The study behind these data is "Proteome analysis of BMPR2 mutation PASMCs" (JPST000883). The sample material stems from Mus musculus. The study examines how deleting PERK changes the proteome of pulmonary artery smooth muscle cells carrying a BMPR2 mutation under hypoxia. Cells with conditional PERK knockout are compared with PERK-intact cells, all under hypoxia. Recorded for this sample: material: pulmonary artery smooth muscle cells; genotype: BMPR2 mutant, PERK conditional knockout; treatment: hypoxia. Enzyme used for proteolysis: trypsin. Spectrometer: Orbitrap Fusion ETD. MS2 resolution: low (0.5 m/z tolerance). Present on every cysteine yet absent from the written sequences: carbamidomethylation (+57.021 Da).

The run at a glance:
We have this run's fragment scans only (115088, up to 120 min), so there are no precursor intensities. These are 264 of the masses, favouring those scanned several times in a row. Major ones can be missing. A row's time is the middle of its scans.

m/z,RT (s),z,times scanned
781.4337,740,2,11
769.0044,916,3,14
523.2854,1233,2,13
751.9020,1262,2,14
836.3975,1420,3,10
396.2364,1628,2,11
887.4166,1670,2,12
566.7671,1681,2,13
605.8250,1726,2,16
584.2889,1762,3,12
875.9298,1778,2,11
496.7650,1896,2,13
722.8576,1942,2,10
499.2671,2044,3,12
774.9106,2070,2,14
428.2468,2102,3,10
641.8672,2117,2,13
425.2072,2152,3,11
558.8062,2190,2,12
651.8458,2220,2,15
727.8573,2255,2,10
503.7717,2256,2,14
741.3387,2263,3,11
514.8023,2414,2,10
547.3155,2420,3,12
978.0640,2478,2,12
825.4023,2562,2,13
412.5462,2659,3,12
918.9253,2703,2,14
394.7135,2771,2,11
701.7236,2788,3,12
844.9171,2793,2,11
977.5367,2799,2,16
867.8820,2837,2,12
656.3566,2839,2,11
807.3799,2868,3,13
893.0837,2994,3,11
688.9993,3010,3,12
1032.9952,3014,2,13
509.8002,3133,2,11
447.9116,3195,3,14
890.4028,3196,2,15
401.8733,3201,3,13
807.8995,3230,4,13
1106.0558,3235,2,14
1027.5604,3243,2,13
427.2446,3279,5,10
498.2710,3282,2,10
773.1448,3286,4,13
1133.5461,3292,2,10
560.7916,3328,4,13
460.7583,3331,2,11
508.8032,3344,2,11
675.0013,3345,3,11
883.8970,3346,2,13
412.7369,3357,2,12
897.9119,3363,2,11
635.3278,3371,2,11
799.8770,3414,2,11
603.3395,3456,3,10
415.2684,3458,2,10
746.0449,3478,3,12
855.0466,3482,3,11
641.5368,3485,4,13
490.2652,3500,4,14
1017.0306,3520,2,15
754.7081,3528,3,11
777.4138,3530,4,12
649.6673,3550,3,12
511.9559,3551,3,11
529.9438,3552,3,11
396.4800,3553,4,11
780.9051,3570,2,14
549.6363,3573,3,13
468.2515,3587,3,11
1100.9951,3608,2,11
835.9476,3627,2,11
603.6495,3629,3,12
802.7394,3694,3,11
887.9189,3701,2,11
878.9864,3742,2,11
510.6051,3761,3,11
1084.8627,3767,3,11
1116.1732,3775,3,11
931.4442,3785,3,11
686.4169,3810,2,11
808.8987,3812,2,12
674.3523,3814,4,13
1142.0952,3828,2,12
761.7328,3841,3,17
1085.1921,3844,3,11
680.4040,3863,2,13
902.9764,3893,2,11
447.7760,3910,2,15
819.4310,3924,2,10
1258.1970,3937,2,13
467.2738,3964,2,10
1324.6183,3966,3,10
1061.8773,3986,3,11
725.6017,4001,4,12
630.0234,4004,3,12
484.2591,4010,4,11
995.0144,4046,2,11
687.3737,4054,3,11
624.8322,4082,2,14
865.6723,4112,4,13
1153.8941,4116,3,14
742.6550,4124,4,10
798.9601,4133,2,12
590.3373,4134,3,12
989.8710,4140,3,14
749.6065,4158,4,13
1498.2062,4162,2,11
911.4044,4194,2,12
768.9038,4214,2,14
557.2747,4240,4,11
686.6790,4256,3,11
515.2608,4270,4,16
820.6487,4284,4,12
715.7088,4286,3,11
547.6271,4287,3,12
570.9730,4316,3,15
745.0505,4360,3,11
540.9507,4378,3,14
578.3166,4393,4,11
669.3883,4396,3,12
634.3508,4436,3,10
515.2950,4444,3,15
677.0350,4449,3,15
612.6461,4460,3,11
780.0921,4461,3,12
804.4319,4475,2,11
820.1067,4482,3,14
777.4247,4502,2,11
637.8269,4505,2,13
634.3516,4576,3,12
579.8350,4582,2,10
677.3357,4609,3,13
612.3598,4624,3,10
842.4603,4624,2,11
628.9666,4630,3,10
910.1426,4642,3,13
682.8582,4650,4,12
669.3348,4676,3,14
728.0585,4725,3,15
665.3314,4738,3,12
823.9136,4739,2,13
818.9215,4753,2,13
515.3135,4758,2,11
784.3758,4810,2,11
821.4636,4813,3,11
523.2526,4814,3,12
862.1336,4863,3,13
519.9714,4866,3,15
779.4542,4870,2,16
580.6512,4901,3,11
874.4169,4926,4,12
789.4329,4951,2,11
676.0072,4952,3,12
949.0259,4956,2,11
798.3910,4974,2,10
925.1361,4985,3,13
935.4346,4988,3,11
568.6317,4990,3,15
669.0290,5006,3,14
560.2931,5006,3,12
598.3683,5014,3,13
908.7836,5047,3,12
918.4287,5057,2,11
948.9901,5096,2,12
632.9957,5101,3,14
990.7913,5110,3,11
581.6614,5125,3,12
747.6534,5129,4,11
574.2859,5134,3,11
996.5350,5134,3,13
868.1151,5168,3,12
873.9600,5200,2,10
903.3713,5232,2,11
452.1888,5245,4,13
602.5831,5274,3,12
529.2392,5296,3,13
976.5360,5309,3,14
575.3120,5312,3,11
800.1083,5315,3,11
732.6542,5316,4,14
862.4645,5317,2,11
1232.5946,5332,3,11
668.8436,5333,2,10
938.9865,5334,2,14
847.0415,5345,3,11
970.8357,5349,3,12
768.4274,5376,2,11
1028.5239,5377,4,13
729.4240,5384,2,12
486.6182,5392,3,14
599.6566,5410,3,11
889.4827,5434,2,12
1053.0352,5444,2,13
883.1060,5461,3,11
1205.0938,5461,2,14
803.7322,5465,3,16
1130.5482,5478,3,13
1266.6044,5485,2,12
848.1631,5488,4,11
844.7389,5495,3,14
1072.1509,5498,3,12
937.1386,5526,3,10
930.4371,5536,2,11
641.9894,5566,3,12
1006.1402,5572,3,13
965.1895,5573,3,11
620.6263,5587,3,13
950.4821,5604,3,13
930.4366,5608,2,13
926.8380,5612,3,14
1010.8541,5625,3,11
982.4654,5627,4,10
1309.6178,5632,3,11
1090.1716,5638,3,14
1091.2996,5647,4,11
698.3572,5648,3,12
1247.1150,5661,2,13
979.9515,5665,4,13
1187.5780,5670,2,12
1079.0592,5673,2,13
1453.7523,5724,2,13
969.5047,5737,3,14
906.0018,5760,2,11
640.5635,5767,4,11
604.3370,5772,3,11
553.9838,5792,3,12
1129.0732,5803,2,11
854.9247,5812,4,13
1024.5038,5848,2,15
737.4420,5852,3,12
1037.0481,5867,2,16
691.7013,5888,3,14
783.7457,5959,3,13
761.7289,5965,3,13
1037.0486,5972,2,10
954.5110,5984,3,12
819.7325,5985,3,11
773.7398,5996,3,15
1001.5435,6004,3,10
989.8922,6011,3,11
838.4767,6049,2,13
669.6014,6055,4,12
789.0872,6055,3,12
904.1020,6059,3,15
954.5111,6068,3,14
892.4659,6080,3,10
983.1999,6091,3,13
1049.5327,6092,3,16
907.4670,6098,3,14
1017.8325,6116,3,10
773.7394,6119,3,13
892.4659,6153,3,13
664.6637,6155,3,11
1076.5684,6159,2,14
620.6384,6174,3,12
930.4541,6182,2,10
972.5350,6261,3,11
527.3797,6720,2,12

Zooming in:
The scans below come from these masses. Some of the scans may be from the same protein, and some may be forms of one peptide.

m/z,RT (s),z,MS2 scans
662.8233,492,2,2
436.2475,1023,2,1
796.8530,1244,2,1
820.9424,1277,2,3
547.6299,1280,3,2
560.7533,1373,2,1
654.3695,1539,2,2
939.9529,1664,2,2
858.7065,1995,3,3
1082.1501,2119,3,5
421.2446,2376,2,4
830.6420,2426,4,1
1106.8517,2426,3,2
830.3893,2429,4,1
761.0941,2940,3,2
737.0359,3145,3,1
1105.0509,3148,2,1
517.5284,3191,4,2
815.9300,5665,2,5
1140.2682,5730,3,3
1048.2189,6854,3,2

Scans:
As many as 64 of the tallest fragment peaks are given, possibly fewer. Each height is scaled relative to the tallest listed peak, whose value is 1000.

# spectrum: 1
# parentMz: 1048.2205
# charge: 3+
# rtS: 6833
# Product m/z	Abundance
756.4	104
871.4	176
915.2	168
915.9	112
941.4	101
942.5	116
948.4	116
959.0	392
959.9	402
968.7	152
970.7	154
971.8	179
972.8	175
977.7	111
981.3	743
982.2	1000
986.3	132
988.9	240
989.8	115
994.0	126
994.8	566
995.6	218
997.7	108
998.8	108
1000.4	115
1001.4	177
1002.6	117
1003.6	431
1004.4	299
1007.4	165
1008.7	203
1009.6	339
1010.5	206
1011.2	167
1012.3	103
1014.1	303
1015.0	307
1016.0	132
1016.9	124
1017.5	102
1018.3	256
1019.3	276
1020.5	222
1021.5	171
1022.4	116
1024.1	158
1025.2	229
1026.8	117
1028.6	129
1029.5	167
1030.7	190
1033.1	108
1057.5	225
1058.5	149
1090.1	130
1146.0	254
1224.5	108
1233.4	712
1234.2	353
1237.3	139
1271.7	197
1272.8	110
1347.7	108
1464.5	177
Top hit: TISFDIPPQEVLTKDSVTISVDGVVYYR via the M+1 peak - more likely than not, 70%; or none of these - less likely, 30%
Annotation: 756.4 y6, 1057.5 y9, 1233.4 y22++, 1464.5 y26++, 871.4 y7 or b8, 1271.7 y11 or b24++, 1058.5 y9 M+1

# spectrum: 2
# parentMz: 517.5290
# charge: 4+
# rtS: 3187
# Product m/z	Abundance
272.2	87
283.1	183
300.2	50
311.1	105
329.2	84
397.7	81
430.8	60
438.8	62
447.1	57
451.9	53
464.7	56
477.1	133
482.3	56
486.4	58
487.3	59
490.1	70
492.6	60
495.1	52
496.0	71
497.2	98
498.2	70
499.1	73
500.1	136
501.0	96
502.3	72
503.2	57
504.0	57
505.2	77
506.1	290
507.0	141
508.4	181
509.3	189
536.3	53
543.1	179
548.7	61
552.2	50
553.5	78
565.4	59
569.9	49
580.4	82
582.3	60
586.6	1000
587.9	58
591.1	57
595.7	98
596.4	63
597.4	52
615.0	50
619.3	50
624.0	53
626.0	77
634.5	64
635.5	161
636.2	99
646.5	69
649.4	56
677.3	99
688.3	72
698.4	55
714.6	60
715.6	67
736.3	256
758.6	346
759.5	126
Top hit: YFLQPEVLDKYKVDPGR - highly likely, 95%
Annotation: 329.2 y3, 272.2 y5++, 595.7 y10++, 397.7 y10+++, 758.6 y13++, 506.1 y13+++, 586.6 y15+++, 635.5 y16+++, 311.1 b2, 649.4 b5, 283.1 a2

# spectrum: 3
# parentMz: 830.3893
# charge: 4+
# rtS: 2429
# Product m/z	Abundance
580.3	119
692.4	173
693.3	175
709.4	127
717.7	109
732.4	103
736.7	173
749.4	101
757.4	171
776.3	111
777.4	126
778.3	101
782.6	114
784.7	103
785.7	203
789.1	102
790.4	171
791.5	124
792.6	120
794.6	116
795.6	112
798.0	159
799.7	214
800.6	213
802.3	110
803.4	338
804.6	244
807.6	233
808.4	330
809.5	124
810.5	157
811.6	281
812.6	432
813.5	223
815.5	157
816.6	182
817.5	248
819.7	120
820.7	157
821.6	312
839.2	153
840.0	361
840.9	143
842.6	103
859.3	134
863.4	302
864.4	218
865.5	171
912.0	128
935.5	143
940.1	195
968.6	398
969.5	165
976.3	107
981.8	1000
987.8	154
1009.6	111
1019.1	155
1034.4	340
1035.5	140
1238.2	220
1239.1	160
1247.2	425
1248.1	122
Top hit: TVGTPIASVPGSTNTGTVPGSEKDSDPMETEEK - highly likely, 90%
Annotation: 863.4 y7, 840.0 y15++, 940.1 y17++, 968.6 y18++, 1019.1 y19++, 1247.2 y24++, 709.4 b8-H2O, 808.4 b9-H2O, 809.5 b9-H2O M+1

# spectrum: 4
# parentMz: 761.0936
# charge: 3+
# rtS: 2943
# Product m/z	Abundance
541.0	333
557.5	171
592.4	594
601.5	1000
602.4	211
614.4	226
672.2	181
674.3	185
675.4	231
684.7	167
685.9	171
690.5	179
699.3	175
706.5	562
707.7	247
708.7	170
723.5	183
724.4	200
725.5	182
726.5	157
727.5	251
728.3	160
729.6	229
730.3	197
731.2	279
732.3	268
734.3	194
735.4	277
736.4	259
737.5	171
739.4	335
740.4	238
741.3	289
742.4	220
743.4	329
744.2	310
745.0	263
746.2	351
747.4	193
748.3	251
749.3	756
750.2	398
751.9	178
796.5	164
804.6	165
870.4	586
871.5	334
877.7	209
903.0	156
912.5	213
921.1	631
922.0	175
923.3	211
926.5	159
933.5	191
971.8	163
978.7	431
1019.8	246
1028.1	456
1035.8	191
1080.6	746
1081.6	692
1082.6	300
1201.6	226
Top hit: RPPPAPPGAVSSSPLPVPVYAPK - about even, 60%; or none of these - about even, 40%
Annotation: 674.3 y6, 870.4 y8, 1080.6 y10, 541.0 y10++, 1201.6 b13, 601.5 b13++, 706.5 b15++, 804.6 b17++, 1019.8 b21++, 871.5 y8 M+1

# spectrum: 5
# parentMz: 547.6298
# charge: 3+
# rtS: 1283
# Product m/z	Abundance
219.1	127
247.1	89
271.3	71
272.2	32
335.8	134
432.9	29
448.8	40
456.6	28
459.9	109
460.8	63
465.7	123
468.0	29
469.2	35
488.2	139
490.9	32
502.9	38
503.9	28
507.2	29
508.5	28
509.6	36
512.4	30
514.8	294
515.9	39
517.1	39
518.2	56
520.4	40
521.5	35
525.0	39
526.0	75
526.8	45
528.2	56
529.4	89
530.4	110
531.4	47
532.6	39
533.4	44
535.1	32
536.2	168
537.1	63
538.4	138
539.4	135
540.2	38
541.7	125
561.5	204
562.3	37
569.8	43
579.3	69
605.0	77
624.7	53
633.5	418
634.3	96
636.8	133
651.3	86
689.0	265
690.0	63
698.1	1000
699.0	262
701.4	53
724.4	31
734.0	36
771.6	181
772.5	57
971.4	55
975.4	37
Top hit: VFEGSPKPEEPLRR - almost certain, 99%
Annotation: 335.8 y5++, 448.8 y7++, 561.5 y9++, 605.0 y10++, 633.5 y11++, 698.1 y12++, 465.7 y12+++, 771.6 y13++, 514.8 y13+++, 247.1 b2, 520.4 b5, 971.4 b9, 734.0 b13++, 689.0 y12-H2O++, 219.1 a2

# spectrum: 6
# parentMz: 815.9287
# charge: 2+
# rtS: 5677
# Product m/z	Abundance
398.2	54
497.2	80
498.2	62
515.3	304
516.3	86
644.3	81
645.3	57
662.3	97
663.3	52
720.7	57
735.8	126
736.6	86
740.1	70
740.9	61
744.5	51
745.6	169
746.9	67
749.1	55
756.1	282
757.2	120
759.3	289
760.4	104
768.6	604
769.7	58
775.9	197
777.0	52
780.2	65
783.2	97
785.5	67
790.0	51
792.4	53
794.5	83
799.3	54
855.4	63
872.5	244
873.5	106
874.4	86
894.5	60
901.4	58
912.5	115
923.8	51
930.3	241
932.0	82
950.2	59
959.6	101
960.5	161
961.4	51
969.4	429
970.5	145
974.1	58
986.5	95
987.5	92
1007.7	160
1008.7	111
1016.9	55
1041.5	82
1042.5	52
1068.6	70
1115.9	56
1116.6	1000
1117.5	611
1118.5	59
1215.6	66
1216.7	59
Top hit: NSTIVFPLPVDMLQG - almost certain, 99%
Annotation: 969.4 y9, 1116.6 y10, 1215.6 y11, 515.3 b5, 1068.6 b10, 398.2 b4-H2O, 497.2 b5-H2O, 644.3 b6-H2O or y6-H2O, 662.3 y6 or b6, 759.3 y7 or b7, 872.5 y8 or b8, 516.3 b5 M+1, 970.5 y9 M+1, 1117.5 y10 M+1, 1216.7 y11 M+1

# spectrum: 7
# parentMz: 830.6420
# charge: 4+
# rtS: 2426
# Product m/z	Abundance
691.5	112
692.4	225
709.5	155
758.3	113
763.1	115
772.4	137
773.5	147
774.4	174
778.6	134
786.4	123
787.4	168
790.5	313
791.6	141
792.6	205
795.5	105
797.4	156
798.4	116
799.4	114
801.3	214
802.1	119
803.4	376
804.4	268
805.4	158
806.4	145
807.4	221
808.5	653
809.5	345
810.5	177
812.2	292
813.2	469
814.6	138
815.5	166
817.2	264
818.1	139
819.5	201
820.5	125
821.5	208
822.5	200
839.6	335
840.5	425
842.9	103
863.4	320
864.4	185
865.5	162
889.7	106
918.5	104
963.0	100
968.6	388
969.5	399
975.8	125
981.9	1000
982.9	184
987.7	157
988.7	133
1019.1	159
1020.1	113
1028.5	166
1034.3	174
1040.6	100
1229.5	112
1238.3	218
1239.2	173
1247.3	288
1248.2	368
Top hit: TVGTPIASVPGSTN[Deamidated]TGTVPGSEKDSDPMETEEK - less likely, 35%; or TVGTPIASVPGSTNTGTVPGSEKDSDPMETEEK via the M+1 peak - less likely, 10%; or none of these - about even, 55%
Annotation under the best match: 863.4 y7, 968.6 y18++, 1019.1 y19++, 821.5 b18++, 808.5 b9-H2O, 889.7 y16++ or b20-H2O++, 809.5 b9-H2O M+1, 864.4 y7 M+1

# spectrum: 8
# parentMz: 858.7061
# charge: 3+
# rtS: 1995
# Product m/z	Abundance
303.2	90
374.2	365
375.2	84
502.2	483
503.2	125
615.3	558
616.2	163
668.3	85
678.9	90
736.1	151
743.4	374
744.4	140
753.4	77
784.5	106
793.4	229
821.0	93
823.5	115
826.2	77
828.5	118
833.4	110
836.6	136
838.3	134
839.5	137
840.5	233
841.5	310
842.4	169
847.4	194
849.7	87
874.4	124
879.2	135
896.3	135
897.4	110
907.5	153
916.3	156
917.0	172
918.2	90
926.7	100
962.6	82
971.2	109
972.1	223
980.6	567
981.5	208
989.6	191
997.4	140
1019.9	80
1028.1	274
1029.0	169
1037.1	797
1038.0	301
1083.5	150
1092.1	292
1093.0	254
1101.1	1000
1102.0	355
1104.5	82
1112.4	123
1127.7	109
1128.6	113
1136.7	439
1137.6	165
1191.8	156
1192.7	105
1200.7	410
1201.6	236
Top hit: RPSPDDDLTDEDNDDMQLQAQR - almost certain, 99%
Annotation: 303.2 y2, 374.2 y3, 502.2 y4, 615.3 y5, 743.4 y6, 874.4 y7, 989.6 y8, 1104.5 y9, 668.3 b6, 997.4 b9, 1112.4 b10, 678.9 b12++, 736.1 b13++, 793.4 b14++, 916.3 b16++, 980.6 b17++, 1037.1 b18++, 1101.1 b19++, 1136.7 b20++, 1200.7 b21++, 1092.1 b19-H2O++, 896.3 b8 or y15++, 375.2 y3 M+1, 503.2 y4 M+1, 616.2 y5 M+1, 744.4 y6 M+1

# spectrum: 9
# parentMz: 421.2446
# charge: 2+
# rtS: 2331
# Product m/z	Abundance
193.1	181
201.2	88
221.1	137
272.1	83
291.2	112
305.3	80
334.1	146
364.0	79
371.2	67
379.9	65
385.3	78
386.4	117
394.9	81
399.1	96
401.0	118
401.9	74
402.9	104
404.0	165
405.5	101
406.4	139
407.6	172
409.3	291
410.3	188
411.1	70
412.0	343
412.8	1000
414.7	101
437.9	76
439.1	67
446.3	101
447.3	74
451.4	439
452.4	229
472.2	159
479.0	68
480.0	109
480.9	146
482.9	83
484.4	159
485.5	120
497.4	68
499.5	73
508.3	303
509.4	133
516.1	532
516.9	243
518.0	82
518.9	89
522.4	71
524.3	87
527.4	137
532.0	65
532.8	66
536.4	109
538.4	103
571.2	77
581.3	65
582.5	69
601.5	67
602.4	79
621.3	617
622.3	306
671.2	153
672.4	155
Top hit: GYLVYVK - more likely than not, 80%; or none of these - less likely, 20%
Annotation: 409.3 y3, 508.3 y4, 621.3 y5, 221.1 b2, 334.1 b3, 193.1 a2, 412.0 prec-H2O++, 509.4 y4 M+1, 622.3 y5 M+1

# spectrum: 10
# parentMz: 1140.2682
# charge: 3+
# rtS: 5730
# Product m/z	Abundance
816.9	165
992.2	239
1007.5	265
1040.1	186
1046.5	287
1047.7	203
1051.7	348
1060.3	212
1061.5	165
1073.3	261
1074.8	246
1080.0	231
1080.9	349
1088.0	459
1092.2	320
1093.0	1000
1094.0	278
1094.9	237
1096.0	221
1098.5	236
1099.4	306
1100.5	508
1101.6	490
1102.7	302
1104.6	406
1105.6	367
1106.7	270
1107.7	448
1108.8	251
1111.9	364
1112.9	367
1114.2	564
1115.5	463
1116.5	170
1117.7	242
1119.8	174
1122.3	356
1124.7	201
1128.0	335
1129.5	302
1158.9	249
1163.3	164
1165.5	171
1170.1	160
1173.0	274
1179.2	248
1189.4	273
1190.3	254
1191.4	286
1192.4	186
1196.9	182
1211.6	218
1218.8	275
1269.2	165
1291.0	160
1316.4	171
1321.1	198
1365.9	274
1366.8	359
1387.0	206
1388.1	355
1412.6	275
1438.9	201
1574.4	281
Top hit: no confident match

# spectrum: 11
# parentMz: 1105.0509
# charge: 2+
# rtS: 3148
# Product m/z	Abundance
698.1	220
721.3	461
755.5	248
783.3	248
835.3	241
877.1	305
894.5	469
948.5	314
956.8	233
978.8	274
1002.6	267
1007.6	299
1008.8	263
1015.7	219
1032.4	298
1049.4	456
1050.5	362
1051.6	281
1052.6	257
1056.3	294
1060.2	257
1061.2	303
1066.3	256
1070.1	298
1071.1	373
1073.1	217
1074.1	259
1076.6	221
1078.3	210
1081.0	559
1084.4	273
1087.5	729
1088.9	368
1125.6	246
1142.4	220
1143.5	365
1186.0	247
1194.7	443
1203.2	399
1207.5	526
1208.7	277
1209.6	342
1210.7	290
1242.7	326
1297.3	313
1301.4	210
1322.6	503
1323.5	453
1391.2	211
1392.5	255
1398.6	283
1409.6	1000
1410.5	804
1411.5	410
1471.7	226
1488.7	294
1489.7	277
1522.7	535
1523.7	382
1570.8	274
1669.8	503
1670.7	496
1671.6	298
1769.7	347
Top hit: LNNVVFLSDTGTNINCQATK - highly likely, 90%
Annotation: 721.3 y6, 948.5 y8, 1049.4 y9, 1207.5 y11, 1322.6 y12, 1409.6 y13, 1522.7 y14, 1669.8 y15, 835.3 y15++, 1002.6 b9, 1488.7 b14, 1032.4 y9-NH3, 1392.5 y13-NH3, 1471.7 b14-NH3, 1050.5 y9 M+1, 1208.7 y11 M+1, 1323.5 y12 M+1, 1410.5 y13 M+1, 1489.7 b14 M+1, 1523.7 y14 M+1, 1670.7 y15 M+1

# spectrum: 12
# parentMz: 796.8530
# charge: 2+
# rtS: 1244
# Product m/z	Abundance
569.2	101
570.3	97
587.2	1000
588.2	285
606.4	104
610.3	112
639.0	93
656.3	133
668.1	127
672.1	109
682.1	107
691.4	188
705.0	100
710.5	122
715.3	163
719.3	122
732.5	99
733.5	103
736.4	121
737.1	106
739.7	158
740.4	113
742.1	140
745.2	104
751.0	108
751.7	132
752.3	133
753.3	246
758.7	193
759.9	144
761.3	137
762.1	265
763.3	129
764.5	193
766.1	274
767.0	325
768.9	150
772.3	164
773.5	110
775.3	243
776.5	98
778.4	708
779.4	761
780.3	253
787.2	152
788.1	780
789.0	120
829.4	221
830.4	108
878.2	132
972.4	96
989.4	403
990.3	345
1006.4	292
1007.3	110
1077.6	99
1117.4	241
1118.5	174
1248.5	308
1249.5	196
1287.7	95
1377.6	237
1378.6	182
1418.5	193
Top hit: SKEMQCNQPWER - almost certain, 99%
Annotation: 587.2 y4, 715.3 y5, 829.4 y6, 989.4 y7, 1117.4 y8, 1248.5 y9, 1377.6 y10, 1006.4 b8, 1418.5 b11, 569.2 y4-H2O, 972.4 y7-NH3, 788.1 prec-H2O++, 588.2 y4 M+1, 830.4 y6 M+1, 1007.3 b8 M+1, 1118.5 y8 M+1, 1249.5 y9 M+1, 1378.6 y10 M+1

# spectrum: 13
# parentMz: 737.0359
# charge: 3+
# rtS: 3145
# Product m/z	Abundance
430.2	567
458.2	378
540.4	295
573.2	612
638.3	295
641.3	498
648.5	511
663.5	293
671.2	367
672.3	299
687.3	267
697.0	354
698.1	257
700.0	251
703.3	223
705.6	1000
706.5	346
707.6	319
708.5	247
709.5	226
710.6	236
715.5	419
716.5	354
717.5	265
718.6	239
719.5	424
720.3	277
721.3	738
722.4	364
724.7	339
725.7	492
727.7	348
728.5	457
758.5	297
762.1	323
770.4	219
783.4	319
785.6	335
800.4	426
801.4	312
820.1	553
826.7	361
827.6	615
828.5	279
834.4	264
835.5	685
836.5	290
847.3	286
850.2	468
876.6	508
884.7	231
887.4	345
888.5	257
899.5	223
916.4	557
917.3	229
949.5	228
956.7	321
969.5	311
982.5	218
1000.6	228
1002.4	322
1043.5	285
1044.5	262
Same neutral mass as scan 11, in a different charge state and at about the same time. Recurring here: scan 11's b9, y6 and y15++.
Top hit: LNNVVFLSDTGTNINCQATK - highly likely, 90%
Annotation: 721.3 y6, 834.4 y7, 705.6 y13++, 762.1 y14++, 835.5 y15++, 540.4 b5, 687.3 b6, 800.4 b7, 887.4 b8, 1002.4 b9, 703.3 y6-H2O, 722.4 y6 M+1

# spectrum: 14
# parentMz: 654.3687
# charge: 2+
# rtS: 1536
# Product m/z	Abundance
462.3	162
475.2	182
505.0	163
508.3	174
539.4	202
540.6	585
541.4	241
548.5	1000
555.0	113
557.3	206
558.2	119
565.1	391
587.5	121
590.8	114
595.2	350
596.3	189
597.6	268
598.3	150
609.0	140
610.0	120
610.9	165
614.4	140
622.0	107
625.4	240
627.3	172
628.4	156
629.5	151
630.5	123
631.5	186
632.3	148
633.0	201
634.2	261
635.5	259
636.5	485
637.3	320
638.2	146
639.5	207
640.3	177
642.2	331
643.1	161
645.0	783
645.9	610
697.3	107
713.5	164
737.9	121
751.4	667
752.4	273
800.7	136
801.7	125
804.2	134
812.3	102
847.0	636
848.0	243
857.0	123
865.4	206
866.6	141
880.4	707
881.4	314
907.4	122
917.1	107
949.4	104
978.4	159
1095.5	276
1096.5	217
Top hit: IVSKEGVSGLYR - almost certain, 99%
Annotation: 508.3 y4, 595.2 y5, 751.4 y7, 880.4 y8, 1095.5 y10, 548.5 y10++, 557.3 b5, 614.4 b6, 645.0 prec-H2O++, 752.4 y7 M+1, 881.4 y8 M+1, 1096.5 y10 M+1

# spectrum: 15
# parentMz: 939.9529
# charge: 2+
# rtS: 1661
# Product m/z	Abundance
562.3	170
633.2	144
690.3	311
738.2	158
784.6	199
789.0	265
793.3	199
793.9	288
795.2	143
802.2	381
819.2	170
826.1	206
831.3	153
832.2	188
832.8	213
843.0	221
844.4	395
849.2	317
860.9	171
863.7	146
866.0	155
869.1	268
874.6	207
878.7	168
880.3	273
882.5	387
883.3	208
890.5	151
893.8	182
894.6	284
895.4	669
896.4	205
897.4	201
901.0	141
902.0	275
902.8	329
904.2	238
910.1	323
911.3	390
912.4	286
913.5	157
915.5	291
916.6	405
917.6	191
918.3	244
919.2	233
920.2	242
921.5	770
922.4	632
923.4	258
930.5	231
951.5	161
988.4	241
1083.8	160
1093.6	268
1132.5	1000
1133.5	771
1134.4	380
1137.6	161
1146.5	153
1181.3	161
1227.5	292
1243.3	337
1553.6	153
Top hit: IYQGSSGSYFVKDSQGR - highly likely, 90%
Annotation: 562.3 y5, 690.3 y6, 1243.3 y11, 802.2 y15++

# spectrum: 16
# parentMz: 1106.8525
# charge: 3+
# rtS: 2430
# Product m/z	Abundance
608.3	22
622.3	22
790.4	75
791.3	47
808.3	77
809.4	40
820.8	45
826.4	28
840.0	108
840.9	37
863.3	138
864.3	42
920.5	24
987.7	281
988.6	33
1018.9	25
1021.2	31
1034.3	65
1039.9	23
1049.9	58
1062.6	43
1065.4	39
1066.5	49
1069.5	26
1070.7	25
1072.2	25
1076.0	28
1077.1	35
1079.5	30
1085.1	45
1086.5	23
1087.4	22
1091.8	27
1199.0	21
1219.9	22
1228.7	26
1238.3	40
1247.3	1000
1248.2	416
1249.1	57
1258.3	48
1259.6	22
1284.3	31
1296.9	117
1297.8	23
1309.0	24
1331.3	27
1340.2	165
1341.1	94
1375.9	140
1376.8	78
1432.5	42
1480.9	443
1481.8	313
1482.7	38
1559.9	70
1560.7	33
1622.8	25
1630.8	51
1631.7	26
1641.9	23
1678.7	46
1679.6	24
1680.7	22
Same neutral mass as scan 3, in a different charge state and at about the same time. Recurring here: scan 3's y7, y15++, y19++ and y24++.
Top hit: TVGTPIASVPGSTNTGTVPGSEKDSDPMETEEK - highly likely, 90%
Annotation: 863.3 y7, 1065.4 y9, 1678.7 y15, 840.0 y15++, 1018.9 y19++, 1076.0 y20++, 1247.3 y24++, 1296.9 y25++, 1340.2 y26++, 1375.9 y27++, 1480.9 y29++, 987.7 y29+++, 1559.9 y31++, 1228.7 b26++, 622.3 b7-H2O, 864.3 y7 M+1, 1679.6 y15 M+1

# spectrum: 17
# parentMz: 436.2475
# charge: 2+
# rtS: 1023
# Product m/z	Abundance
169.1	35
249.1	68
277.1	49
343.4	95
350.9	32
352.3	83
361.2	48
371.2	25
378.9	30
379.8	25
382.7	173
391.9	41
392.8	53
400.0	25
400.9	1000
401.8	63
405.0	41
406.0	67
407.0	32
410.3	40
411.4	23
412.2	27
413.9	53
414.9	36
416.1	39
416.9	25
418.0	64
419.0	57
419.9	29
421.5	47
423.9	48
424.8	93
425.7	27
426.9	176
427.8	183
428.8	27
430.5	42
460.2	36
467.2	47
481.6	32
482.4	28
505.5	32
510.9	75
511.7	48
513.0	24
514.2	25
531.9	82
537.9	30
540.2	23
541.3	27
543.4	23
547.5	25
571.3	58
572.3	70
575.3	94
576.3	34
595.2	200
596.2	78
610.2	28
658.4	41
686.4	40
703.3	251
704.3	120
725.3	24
Top hit: APQDVTLK - almost certain, 99%
Annotation: 361.2 y3, 460.2 y4, 575.3 y5, 703.3 y6, 352.3 y6++, 400.9 y7++, 169.1 b2, 412.2 b4, 725.3 b7, 595.2 b6-NH3, 576.3 y5 M+1, 596.2 b6-NH3 M+1, 704.3 y6 M+1

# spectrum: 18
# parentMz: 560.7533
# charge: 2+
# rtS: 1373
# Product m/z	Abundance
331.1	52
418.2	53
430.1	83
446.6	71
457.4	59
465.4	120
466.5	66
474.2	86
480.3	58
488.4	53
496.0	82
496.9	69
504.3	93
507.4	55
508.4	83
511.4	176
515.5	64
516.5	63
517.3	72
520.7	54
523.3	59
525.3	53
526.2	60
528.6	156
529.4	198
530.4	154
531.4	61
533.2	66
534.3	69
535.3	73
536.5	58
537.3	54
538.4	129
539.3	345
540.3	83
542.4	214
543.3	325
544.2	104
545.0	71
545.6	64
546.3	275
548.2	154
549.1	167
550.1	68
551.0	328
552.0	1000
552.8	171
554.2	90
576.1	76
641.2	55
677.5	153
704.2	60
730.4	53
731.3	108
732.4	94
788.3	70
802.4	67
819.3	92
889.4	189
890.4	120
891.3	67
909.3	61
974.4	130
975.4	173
Top hit: CASANHFWK - almost certain, 99%
Annotation: 480.3 y3, 731.3 y5, 802.4 y6, 889.4 y7, 504.3 b5, 641.2 b6, 788.3 b7, 974.4 b8, 552.0 prec-H2O++, 890.4 y7 M+1

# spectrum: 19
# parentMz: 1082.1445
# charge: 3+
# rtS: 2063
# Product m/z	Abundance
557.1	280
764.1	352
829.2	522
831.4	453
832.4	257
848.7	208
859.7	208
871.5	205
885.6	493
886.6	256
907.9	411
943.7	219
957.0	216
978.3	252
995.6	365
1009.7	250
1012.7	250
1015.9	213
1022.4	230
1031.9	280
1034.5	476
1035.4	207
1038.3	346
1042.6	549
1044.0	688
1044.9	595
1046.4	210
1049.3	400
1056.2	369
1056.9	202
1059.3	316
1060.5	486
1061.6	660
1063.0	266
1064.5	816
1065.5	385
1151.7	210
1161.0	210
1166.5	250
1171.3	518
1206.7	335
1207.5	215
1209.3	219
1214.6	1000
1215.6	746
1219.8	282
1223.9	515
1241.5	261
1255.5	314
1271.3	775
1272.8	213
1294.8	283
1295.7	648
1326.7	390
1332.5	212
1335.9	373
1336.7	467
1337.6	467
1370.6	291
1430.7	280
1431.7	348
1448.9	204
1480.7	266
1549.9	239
Top hit: EMSQVEISPCQADKDTVCGCKENQFQR - highly likely, 90%
Annotation: 1166.5 y9, 1326.7 y10, 764.1 y12++, 885.6 y14++, 978.3 y16++, 1042.6 y17++, 1171.3 y19++, 1214.6 y20++, 1271.3 y21++, 1335.9 y22++, 995.6 y25+++, 557.1 b5-H2O, 1332.5 a12

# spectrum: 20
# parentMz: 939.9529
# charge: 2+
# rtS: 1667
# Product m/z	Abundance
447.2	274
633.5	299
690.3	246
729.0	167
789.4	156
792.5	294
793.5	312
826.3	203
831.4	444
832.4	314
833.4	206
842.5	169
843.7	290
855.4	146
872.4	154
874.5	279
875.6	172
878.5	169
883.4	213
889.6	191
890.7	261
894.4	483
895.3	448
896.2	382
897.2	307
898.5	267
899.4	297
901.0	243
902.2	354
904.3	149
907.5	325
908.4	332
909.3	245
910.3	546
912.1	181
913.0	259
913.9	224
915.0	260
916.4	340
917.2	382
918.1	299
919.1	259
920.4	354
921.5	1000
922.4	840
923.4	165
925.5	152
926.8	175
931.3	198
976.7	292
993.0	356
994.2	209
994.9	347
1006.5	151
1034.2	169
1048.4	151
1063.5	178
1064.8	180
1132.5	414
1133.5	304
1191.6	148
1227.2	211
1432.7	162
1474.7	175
Top hit: IYQGSSGSYFVKDSQGR - highly likely, 90%
Annotation: 447.2 y4, 690.3 y6, 789.4 y7, 1474.7 y14, 883.4 y16++, 1432.7 b13, 925.5 b9-H2O, 931.3 prec-H2O++

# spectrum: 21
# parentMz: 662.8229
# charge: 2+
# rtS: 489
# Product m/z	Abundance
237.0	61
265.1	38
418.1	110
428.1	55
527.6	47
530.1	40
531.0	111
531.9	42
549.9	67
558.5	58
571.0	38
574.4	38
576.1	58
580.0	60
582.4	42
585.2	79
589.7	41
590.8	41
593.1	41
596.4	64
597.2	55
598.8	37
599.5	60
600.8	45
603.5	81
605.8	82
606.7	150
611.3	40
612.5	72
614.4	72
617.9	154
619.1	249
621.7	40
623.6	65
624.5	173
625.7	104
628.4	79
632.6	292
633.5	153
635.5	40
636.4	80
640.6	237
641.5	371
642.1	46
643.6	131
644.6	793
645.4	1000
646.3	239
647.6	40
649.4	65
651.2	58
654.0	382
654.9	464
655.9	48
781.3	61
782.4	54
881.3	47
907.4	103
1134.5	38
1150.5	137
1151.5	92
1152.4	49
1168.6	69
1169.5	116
Top hit: TYYVNHESRR - almost certain, 99%
Annotation: 418.1 y3, 531.0 y8++, 612.5 y9++, 265.1 b2, 428.1 b3, 641.5 b5, 907.4 b7, 1150.5 b9, 781.3 y6-NH3, 603.5 y9-H2O++, 237.0 a2, 654.0 prec-H2O++, 1151.5 b9 M+1

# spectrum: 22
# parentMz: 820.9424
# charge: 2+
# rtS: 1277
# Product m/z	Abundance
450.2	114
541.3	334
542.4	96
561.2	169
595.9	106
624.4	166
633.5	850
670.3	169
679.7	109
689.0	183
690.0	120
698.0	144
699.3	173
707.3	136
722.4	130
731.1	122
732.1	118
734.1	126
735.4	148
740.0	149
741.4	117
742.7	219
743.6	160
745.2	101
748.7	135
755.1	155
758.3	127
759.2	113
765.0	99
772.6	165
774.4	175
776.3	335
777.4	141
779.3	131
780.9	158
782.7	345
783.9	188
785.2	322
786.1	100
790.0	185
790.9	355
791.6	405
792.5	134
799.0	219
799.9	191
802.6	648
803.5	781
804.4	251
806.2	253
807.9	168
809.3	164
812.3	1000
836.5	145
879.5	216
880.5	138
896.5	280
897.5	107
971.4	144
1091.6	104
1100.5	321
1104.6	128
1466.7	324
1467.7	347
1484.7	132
The same neutral mass as scan 5, in a different charge state and at about the same time. The peaks in common include scan 5's b9, b13++, y11++ and y12++.
Top hit: VFEGSPKPEEPLRR - almost certain, 99%
Annotation: 541.3 y4, 670.3 y5, 896.5 y7, 633.5 y11++, 698.0 y12++, 971.4 b9, 1100.5 b10, 1466.7 b13, 734.1 b13++, 1104.6 y9-NH3, 812.3 prec-H2O++, 542.4 y4 M+1, 897.5 y7 M+1, 1467.7 b13 M+1

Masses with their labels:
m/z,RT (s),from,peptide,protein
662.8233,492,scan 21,TYYVNHESRR,Nedd4
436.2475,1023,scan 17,APQDVTLK,Osmr
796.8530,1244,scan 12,SKEMQCNQPWER,Osmr
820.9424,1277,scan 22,VFEGSPKPEEPLRR,Nceh1
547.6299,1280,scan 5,VFEGSPKPEEPLRR,Nceh1
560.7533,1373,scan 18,CASANHFWK,Osmr
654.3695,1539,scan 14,IVSKEGVSGLYR,Slc25a24
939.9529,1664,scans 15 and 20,IYQGSSGSYFVKDSQGR,Pi4k2a
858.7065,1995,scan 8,RPSPDDDLTDEDNDDMQLQAQR,Nedd4
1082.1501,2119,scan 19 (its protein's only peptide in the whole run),EMSQVEISPCQADKDTVCGCKENQFQR,Tnfrsf1a (rests on one peptide)
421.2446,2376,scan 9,GYLVYVK (uncertain),"Osmr, if the peptide is right"
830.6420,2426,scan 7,TVGTPIASVPGSTN[Deamidated]TGTVPGSEKDSDPMETEEK (only a guess),"Psmd1, if the peptide is right"
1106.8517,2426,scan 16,TVGTPIASVPGSTNTGTVPGSEKDSDPMETEEK,Psmd1
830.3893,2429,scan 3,TVGTPIASVPGSTNTGTVPGSEKDSDPMETEEK,Psmd1
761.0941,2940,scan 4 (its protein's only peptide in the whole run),RPPPAPPGAVSSSPLPVPVYAPK (uncertain),"Adam8, if the peptide is right (rests on one peptide)"
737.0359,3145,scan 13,LNNVVFLSDTGTNINCQATK,Osmr
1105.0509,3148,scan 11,LNNVVFLSDTGTNINCQATK,Osmr
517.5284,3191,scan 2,YFLQPEVLDKYKVDPGR,Nceh1
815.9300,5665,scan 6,NSTIVFPLPVDMLQG,Stom
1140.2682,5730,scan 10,not assigned,-
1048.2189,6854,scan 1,TISFDIPPQEVLTKDSVTISVDGVVYYR via the M+1 peak (uncertain),"Stom, if the peptide is right"

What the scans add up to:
- Scans 2, 5 and 22: 2 peptides of Neutral cholesterol ester hydrolase 1 (Nceh1, Q8BLF1). These scans cover residues 94-107 and 168-184 of its 408 residues.
- Scans 8 and 21: 2 peptides of E3 ubiquitin-protein ligase NEDD4 (Nedd4, P46935). These scans cover residues 265-274 and 279-300 of its 887 residues.
- Scans 11, 12, 13, 17 and 18: 4 peptides of Oncostatin-M-specific receptor subunit beta (Osmr, O70458). These scans cover residues 199-218, 332-339, 403-411 and 663-674 of its 971 residues. Scan 9 may belong here too.